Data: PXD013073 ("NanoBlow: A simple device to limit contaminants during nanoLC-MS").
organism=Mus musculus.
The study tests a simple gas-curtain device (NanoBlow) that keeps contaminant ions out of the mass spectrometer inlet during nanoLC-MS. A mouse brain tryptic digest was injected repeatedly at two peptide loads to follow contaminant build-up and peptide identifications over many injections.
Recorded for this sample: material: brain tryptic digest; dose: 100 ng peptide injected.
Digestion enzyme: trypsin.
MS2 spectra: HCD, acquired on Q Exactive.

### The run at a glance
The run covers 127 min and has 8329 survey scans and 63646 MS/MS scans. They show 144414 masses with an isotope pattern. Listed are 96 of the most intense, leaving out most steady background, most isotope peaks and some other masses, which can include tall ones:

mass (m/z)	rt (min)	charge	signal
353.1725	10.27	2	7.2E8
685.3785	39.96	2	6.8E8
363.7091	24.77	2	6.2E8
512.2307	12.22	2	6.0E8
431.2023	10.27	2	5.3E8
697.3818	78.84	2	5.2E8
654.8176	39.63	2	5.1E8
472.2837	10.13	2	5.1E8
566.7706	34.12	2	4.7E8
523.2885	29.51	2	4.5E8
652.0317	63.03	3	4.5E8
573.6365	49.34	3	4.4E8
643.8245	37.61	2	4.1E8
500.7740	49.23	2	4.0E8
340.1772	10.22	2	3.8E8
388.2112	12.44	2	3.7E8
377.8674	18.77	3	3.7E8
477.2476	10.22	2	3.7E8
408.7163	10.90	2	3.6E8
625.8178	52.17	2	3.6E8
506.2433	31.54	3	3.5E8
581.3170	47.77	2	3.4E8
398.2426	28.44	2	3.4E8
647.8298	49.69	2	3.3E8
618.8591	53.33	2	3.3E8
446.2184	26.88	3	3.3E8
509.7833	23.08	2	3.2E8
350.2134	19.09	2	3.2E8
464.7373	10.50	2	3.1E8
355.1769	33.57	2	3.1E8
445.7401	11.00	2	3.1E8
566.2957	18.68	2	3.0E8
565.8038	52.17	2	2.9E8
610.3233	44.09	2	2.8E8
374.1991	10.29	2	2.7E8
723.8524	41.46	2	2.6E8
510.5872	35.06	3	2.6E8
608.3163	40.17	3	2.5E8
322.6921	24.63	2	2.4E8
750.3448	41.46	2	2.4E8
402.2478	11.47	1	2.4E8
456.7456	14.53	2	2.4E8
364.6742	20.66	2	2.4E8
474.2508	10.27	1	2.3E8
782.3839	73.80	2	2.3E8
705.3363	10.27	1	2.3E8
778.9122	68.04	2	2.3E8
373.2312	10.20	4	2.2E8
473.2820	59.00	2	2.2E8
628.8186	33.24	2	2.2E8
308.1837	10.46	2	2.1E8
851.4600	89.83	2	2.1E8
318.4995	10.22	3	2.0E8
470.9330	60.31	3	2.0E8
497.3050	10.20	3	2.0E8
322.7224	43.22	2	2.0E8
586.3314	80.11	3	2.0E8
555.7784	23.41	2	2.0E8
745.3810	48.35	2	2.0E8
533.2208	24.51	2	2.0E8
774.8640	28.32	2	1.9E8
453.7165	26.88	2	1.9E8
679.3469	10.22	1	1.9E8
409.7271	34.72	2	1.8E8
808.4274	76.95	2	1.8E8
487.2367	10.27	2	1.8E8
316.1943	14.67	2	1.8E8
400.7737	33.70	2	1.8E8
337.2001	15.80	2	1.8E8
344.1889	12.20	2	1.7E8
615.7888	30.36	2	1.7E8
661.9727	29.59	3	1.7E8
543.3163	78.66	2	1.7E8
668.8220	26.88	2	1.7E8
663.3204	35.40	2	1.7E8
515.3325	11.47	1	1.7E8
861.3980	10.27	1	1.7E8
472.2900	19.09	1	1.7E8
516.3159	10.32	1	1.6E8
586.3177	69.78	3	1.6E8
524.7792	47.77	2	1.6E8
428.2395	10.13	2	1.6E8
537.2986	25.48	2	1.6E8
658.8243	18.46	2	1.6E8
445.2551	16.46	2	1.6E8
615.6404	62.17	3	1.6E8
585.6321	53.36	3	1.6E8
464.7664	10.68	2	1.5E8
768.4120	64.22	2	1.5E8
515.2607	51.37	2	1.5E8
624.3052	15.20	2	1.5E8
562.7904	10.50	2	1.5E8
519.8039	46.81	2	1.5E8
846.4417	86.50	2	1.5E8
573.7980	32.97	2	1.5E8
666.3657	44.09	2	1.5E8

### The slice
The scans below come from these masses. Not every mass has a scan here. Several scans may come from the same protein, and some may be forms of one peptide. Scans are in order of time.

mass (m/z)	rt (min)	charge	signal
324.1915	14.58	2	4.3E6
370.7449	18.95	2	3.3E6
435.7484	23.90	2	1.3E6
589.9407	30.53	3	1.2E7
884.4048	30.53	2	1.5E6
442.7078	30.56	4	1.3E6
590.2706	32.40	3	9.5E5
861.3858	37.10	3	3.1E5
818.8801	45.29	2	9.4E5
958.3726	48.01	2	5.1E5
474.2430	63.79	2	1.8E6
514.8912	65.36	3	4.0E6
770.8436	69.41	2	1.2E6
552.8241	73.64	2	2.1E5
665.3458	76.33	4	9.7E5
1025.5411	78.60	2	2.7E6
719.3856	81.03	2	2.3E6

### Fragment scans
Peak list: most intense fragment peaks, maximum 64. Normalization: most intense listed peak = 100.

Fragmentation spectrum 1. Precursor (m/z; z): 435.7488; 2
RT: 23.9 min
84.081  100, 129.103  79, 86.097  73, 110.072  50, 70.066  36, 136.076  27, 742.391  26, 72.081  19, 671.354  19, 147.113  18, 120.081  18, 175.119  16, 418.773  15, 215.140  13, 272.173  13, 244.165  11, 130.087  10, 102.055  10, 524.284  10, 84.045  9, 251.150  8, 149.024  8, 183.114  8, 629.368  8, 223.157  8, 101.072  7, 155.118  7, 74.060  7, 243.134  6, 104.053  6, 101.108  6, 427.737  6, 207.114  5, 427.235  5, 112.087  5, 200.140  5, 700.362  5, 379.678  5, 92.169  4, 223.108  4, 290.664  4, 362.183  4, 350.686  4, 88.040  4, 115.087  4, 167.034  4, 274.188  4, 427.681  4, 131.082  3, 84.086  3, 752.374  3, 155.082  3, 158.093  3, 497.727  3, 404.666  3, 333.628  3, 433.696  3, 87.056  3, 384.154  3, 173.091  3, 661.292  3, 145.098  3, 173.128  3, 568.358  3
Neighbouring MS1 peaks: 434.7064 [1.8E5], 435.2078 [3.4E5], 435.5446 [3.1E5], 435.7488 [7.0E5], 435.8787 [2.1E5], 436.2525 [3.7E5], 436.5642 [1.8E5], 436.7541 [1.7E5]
Peptide call: KAFTTFR
P(correct): 90%
Close rivals: none
Assignments: 175.119 = y(1) | 524.284 = y(4) | 671.354 = y(5) | 742.391 = y(6) | 200.140 = b(2) | 158.093 = y(1)-NH3 | 183.114 = b(2)-NH3 | 101.108 = a(1) | 427.235 = precursor-NH3^2+ | 74.060 = immonium T | 84.081 = immonium K-NH3 | 112.087 = immonium R-NH3 | 120.081 = immonium F

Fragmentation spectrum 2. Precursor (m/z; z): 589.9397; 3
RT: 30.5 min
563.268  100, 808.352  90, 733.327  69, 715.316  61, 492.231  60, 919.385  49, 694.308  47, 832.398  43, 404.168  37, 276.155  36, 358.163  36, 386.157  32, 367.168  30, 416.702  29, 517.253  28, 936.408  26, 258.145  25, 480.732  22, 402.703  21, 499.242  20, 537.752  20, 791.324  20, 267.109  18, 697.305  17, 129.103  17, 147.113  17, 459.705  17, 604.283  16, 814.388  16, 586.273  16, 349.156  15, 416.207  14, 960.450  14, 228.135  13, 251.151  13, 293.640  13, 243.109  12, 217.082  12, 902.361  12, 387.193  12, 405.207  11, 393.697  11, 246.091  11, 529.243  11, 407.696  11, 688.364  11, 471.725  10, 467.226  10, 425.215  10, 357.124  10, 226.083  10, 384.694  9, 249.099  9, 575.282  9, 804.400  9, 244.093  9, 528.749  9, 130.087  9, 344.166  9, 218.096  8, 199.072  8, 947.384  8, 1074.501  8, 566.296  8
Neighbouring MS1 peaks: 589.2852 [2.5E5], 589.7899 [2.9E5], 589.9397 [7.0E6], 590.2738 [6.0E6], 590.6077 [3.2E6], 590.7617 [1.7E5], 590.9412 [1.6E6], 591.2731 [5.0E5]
Peptide call: EHHLSEVQNMASEEK
P(correct): 99%
Close rivals: none
Assignments: 147.113 = y(1) | 276.155 = y(2) | 492.231 = y(4) | 563.268 = y(5) | 694.308 = y(6) | 808.352 = y(7) | 936.408 = y(8) | 267.109 = b(2) | 404.168 = b(3) | 517.253 = b(4) | 604.283 = b(5) | 733.327 = b(6) | 367.168 = b(6)^2+ | 832.398 = b(7) | 416.702 = b(7)^2+ | 960.450 = b(8) | 480.732 = b(8)^2+ | 1074.501 = b(9) | 537.752 = b(9)^2+ | 129.103 = y(1)-H2O | 130.087 = y(1)-NH3 | 258.145 = y(2)-H2O | 387.193 = y(3)-H2O | 791.324 = y(7)-NH3 | 919.385 = y(8)-NH3 | 459.705 = y(8)-H2O^2+ | 249.099 = b(2)-H2O | 386.157 = b(3)-H2O | 499.242 = b(4)-H2O | 586.273 = b(5)-H2O | 293.640 = b(5)-H2O^2+ | 715.316 = b(6)-H2O | 358.163 = b(6)-H2O^2+ | 814.388 = b(7)-H2O | 407.696 = b(7)-H2O^2+ | 471.725 = b(8)-H2O^2+ | 528.749 = b(9)-H2O^2+ | 529.243 = b(9)-NH3^2+ | 804.400 = a(7) | 199.072 = SE-H2O internal | 217.082 = SE internal | 218.096 = NM-CO internal | 228.135 = VQ internal | 243.109 = QN internal | 246.091 = NM internal | 251.151 = HL internal | 467.226 = HLSE internal

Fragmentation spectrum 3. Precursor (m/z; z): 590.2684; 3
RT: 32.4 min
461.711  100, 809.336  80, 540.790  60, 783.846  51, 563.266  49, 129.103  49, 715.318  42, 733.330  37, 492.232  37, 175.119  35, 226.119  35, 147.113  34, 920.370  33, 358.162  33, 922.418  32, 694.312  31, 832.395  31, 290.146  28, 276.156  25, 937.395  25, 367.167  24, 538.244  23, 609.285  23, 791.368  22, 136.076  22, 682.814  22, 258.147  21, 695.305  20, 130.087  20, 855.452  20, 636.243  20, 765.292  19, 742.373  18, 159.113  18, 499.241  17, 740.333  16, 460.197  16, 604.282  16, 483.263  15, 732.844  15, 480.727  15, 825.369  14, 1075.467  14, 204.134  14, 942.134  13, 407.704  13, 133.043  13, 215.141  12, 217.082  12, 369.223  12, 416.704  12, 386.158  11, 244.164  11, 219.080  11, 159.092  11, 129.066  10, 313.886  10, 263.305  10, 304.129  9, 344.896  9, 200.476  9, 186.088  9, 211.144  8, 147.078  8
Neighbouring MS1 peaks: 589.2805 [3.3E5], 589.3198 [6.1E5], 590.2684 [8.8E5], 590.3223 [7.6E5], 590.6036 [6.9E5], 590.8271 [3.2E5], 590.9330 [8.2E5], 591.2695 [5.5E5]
Relative to scan 2, this peptide measures about 0.99 Da heavier. Recurring here: that scan's b(7), b(7)^2+, b(8)^2+, y(1), y(2), y(4), y(5) and y(6). Shifted by that mass, divided by the ion's charge: scan 2's b(9) to 1075.467, b(9)^2+ to 538.244, y(7) to 809.336, y(8) to 937.395.
Peptide call: EHHLSEVQN(+0.98)MASEEK
P(correct): 99%
Close rivals: none
Assignments: 147.113 = y(1) | 276.156 = y(2) | 492.232 = y(4) | 563.266 = y(5) | 694.312 = y(6) | 809.336 = y(7) | 937.395 = y(8) | 604.282 = b(5) | 733.330 = b(6) | 367.167 = b(6)^2+ | 832.395 = b(7) | 416.704 = b(7)^2+ | 480.727 = b(8)^2+ | 1075.467 = b(9) | 538.244 = b(9)^2+ | 129.103 = y(1)-H2O | 130.087 = y(1)-NH3 | 258.147 = y(2)-H2O | 920.370 = y(8)-NH3 | 460.197 = y(8)-H2O^2+ | 386.158 = b(3)-H2O | 499.241 = b(4)-H2O | 715.318 = b(6)-H2O | 358.162 = b(6)-H2O^2+ | 217.082 = SE internal

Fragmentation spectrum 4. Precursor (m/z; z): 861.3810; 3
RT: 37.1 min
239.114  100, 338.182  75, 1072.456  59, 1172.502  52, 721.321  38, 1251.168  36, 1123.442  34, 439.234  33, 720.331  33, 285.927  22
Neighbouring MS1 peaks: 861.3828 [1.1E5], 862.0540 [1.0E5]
Peptide call: THVTPMDEEEN(+0.98)EVNHVSGGQESR
P(correct): 25%
Close rivals: THVTPMDEEENEVN(+0.98)HVSGGQESR (prob. 20%); THVTPMDEEENEVNHVSGGQ(+0.98)ESR (prob. 10%); something else (prob. 45%)
Assignments, assuming the first: 720.331 = y(7) | 1072.456 = y(19)^2+ | 1172.502 = y(21)^2+ | 239.114 = b(2) | 338.182 = b(3) | 439.234 = b(4)

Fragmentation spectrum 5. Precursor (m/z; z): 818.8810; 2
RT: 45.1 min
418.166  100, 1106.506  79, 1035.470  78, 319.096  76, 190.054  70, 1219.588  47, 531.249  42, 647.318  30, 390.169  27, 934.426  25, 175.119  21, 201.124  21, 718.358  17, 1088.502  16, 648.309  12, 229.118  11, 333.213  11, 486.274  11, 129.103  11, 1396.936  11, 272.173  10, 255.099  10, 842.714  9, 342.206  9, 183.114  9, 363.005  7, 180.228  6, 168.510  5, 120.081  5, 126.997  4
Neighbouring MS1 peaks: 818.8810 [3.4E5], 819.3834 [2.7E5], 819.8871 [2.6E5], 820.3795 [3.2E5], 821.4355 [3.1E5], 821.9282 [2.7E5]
Peptide call: (+42.01)-M(+15.99)EVLATDTASQQER
P(correct): 99%
Close rivals: none
Assignments: 175.119 = y(1) | 647.318 = y(5) | 718.358 = y(6) | 934.426 = y(8) | 1035.470 = y(9) | 1106.506 = y(10) | 1219.588 = y(11) | 190.054 = b(1) | 319.096 = b(2) | 418.166 = b(3) | 531.249 = b(4) | 1088.502 = y(10)-H2O | 255.099 = b(2)-CH4SO | 390.169 = a(3) | 201.124 = EV-CO internal | 229.118 = EV internal | 342.206 = EVL internal

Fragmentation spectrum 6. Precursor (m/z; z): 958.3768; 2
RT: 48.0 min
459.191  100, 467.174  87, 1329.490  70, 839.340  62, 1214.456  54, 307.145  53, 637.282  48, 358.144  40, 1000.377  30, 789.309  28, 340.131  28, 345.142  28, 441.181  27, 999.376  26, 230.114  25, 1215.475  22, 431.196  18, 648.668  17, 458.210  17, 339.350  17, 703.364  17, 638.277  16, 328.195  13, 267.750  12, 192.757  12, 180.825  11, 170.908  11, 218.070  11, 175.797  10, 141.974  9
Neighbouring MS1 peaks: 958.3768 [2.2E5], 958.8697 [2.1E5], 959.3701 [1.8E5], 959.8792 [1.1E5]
Peptide call: C(+39.99)TLTQDSQC(+57.02)SDGLC(+57.02)C(+57.02)K
P(correct): 70%
Close rivals: something else (prob. 30%)
Assignments: 307.145 = y(2) | 467.174 = y(3) | 637.282 = y(5) | 839.340 = y(7) | 999.376 = y(8) | 1214.456 = y(10) | 1329.490 = y(11) | 358.144 = b(3) | 459.191 = b(4) | 789.309 = b(7) | 340.131 = b(3)-H2O | 441.181 = b(4)-H2O | 431.196 = a(4) | 230.114 = TQ internal | 345.142 = TQD internal | 1000.377 = y(8) isotope

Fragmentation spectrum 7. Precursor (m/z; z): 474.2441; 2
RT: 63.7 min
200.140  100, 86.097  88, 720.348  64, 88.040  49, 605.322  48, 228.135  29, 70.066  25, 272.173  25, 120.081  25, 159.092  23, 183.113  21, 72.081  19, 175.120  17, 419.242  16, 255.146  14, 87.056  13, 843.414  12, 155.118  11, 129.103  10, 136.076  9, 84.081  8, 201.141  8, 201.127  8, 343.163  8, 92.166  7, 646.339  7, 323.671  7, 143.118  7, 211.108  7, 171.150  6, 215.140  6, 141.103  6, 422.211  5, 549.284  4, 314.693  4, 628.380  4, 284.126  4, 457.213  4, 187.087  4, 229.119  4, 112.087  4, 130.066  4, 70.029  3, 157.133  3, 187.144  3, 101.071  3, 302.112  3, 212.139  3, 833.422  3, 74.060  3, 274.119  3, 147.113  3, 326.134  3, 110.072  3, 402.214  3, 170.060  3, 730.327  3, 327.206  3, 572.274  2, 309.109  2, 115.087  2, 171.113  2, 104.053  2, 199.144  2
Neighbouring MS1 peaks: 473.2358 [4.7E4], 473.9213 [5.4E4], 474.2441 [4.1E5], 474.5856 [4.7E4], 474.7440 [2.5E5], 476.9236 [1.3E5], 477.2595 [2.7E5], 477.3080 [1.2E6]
Peptide call: NLDWFPR
P(correct): 99%
Close rivals: none
Assignments: 175.120 = y(1) | 272.173 = y(2) | 419.242 = y(3) | 605.322 = y(4) | 720.348 = y(5) | 228.135 = b(2) | 343.163 = b(3) | 255.146 = y(2)-NH3 | 402.214 = y(3)-NH3 | 211.108 = b(2)-NH3 | 326.134 = b(3)-NH3 | 87.056 = a(1) | 200.140 = a(2) | 229.119 = LD internal | 274.119 = DW-CO internal | 302.112 = DW internal | 70.066 = immonium P | 86.097 = immonium L/I | 88.040 = immonium D | 112.087 = immonium R-NH3 | 120.081 = immonium F | 159.092 = immonium W

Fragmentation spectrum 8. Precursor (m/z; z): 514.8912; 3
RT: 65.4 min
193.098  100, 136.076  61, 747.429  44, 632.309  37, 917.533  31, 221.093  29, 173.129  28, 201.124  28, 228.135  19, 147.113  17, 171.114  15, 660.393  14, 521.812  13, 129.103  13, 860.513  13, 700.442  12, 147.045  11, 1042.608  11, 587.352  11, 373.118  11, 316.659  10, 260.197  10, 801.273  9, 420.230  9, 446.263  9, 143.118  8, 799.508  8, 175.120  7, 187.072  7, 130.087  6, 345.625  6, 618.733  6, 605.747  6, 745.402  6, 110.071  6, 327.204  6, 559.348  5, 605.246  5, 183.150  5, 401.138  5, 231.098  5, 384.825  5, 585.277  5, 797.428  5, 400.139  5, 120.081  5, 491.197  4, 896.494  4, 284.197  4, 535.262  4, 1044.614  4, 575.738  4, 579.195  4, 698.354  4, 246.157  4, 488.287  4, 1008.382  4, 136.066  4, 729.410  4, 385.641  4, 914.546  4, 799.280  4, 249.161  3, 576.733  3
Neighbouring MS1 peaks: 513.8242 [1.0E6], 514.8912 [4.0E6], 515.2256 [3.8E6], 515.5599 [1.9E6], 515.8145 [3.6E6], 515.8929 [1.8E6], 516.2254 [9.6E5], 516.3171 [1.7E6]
Peptide call: GYLGPEQLPDC(+57.02)LK, carrying an iron(III) ion in place of three protons (+52.911 Da) at an undetermined site
P(correct): 90%
Close rivals: none
Assignments: 147.113 = y(1) | 260.197 = y(2) | 420.230 = y(3) | 535.262 = y(4) | 632.309 = y(5) | 316.659 = y(5)^2+ | 745.402 = y(6) | 576.733 = y(9)^2+ | 605.246 = y(10)^2+ | 221.093 = b(2) | 129.103 = y(1)-H2O | 130.087 = y(1)-NH3 | 193.098 = a(2) | 373.118 = PDC(+57.02) internal | 136.076 = immonium Y | 605.747 = y(10)^2+ isotope

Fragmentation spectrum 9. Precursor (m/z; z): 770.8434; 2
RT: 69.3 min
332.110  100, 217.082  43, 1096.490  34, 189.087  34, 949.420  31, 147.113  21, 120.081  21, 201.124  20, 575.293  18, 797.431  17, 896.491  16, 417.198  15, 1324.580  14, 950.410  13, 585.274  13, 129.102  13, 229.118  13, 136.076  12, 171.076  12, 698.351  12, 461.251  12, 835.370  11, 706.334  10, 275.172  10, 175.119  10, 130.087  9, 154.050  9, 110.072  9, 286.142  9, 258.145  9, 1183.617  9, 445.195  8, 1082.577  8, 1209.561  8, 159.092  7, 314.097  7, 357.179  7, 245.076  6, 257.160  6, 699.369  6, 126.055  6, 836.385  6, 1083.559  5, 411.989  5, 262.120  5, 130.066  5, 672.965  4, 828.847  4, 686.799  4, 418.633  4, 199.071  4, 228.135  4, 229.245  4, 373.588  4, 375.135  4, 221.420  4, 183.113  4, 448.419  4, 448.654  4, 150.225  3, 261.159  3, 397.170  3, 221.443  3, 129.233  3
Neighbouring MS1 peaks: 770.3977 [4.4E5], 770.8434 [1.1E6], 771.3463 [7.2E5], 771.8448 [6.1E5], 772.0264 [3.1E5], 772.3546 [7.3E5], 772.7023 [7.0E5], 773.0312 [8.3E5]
Peptide call: SEDLFNEMNWQK
P(correct): 99%
Close rivals: none
Assignments: 147.113 = y(1) | 275.172 = y(2) | 461.251 = y(3) | 575.293 = y(4) | 706.334 = y(5) | 835.370 = y(6) | 949.420 = y(7) | 1096.490 = y(8) | 217.082 = b(2) | 332.110 = b(3) | 445.195 = b(4) | 129.102 = y(1)-H2O | 130.087 = y(1)-NH3 | 257.160 = y(2)-H2O | 258.145 = y(2)-NH3 | 199.071 = b(2)-H2O | 314.097 = b(3)-H2O | 189.087 = a(2) | 417.198 = a(4) | 201.124 = DL-CO internal | 229.118 = DL internal | 245.076 = ED internal | 261.159 = LF internal | 262.120 = FN internal | 375.135 = NEM internal | 120.081 = immonium F | 159.092 = immonium W

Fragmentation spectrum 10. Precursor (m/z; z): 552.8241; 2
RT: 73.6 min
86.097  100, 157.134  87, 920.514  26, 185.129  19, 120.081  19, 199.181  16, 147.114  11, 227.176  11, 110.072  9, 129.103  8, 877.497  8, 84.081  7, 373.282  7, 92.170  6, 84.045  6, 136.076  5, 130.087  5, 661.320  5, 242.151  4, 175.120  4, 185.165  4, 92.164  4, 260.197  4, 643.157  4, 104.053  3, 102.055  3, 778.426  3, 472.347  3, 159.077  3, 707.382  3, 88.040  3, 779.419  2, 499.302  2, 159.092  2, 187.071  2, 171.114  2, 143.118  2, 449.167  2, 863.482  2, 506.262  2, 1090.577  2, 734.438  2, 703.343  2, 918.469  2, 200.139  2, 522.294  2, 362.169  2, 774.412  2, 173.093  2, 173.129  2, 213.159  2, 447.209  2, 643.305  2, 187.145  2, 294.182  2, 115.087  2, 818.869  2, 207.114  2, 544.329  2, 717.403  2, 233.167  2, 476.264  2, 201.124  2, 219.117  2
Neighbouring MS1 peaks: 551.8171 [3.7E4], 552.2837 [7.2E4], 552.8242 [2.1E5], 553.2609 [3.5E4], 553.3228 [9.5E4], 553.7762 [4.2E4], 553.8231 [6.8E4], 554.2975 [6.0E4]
Peptide call: AIGEDFVLLK
P(correct): 99%
Close rivals: none
Assignments: 147.114 = y(1) | 260.197 = y(2) | 373.282 = y(3) | 472.347 = y(4) | 734.438 = y(6) | 863.482 = y(7) | 920.514 = y(8) | 185.129 = b(2) | 242.151 = b(3) | 129.103 = y(1)-H2O | 130.087 = y(1)-NH3 | 157.134 = a(2) | 143.118 = IG-CO internal | 159.077 = GE-CO internal | 171.114 = IG internal | 185.165 = VL-CO internal | 187.071 = GE internal | 199.181 = LL-CO internal | 213.159 = VL internal | 227.176 = LL internal | 362.169 = DFV internal | 449.167 = GEDF internal | 84.045 = immonium E-H2O | 84.081 = immonium K-NH3 | 86.097 = immonium L/I | 88.040 = immonium D | 102.055 = immonium E | 120.081 = immonium F

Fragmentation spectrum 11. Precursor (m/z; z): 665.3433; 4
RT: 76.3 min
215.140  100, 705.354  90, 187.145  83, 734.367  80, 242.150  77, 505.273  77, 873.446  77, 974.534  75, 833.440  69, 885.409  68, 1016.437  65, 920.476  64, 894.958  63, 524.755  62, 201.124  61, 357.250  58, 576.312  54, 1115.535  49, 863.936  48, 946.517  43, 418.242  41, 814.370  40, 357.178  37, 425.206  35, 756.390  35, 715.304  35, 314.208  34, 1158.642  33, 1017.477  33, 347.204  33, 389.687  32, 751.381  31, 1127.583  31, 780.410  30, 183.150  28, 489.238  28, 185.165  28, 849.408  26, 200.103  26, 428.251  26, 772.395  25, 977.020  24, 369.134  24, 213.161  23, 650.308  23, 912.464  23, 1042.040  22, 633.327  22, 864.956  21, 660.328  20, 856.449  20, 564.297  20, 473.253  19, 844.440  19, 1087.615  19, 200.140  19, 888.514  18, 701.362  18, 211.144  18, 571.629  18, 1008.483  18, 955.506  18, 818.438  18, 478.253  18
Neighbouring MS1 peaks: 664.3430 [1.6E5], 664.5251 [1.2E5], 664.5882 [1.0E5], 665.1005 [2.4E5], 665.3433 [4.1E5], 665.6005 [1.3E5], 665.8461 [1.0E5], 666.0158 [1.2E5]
Peptide call: AKEPTTQITEEVRDQLLEASAATR selected as M+1
P(correct): 40%
Close rivals: something else (prob. 60%)
Assignments: 347.204 = y(3) | 418.242 = y(4) | 505.273 = y(5) | 576.312 = y(6) | 705.354 = y(7) | 818.438 = y(8) | 844.440 = y(15)^2+ | 894.958 = y(16)^2+ | 200.140 = b(2) | 756.390 = b(7) | 863.936 = b(15)^2+ | 920.476 = b(16)^2+ | 977.020 = b(17)^2+ | 357.178 = DQL internal

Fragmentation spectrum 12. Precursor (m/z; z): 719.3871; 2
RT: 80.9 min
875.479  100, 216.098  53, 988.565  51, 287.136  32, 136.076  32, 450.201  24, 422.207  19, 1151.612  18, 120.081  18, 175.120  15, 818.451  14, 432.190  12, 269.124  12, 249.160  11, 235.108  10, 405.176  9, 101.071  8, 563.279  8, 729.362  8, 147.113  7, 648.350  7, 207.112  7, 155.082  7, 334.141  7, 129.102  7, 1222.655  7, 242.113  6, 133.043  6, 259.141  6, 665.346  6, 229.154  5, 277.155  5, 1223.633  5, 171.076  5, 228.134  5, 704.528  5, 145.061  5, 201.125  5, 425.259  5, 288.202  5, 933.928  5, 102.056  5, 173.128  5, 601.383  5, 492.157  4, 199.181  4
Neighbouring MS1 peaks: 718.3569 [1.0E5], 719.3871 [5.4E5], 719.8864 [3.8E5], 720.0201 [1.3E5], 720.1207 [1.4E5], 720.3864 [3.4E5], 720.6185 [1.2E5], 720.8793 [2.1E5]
Peptide call: SGAAYIGGIC(+57.02)SLLR
P(correct): 99%
Close rivals: none
Assignments: 175.120 = y(1) | 288.202 = y(2) | 648.350 = y(5) | 818.451 = y(7) | 875.479 = y(8) | 988.565 = y(9) | 1151.612 = y(10) | 1222.655 = y(11) | 145.061 = b(2) | 216.098 = b(3) | 287.136 = b(4) | 450.201 = b(5) | 563.279 = b(6) | 269.124 = b(4)-H2O | 432.190 = b(5)-H2O | 259.141 = a(4) | 422.207 = a(5) | 173.128 = SL-CO internal | 201.125 = SL internal | 207.112 = AY-CO internal | 228.134 = IGG internal | 235.108 = AY internal | 249.160 = YI-CO internal | 277.155 = YI internal | 133.043 = immonium C(cam) | 136.076 = immonium Y

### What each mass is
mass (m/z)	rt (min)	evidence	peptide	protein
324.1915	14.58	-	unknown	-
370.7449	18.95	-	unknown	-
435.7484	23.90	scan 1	KAFTTFR	Itpr1
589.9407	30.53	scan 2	EHHLSEVQNMASEEK	Idh3b
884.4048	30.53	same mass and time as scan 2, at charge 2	EHHLSEVQNMASEEK	Idh3b
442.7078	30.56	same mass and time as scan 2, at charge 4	EHHLSEVQNMASEEK	Idh3b
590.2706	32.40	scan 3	EHHLSEVQN(+0.98)MASEEK	Idh3b
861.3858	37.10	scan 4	THVTPMDEEEN(+0.98)EVNHVSGGQESR (only a guess)	Wdr48, if the peptide is right
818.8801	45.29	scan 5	(+42.01)-M(+15.99)EVLATDTASQQER	Palm
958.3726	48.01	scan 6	C(+39.99)TLTQDSQC(+57.02)SDGLC(+57.02)C(+57.02)K (uncertain)	Adam22, if the peptide is right
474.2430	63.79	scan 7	NLDWFPR	Itpr1 (or a close relative)
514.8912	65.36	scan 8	GYLGPEQLPDC(+57.02)LK, carrying an iron(III) ion in place of three protons (+52.911 Da) at an undetermined site	Mdh2
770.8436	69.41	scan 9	SEDLFNEMNWQK	Itpr1
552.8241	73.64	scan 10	AIGEDFVLLK	Mink1
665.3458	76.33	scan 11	AKEPTTQITEEVRDQLLEASAATR selected as M+1 (only a guess)	Itpr1, if the peptide is right
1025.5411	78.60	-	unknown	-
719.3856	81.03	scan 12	SGAAYIGGIC(+57.02)SLLR	Adam22

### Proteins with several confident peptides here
- Scans 1, 7 and 9: 3 peptides of Inositol 1,4,5-trisphosphate-gated calcium channel ITPR1 (Itpr1, P11881). These scans cover residues 1924-1930, 2246-2257 and 2670-2676 of its 2749 residues. 1 of the peptides could also come from a close relative. Scan 11 may belong here too.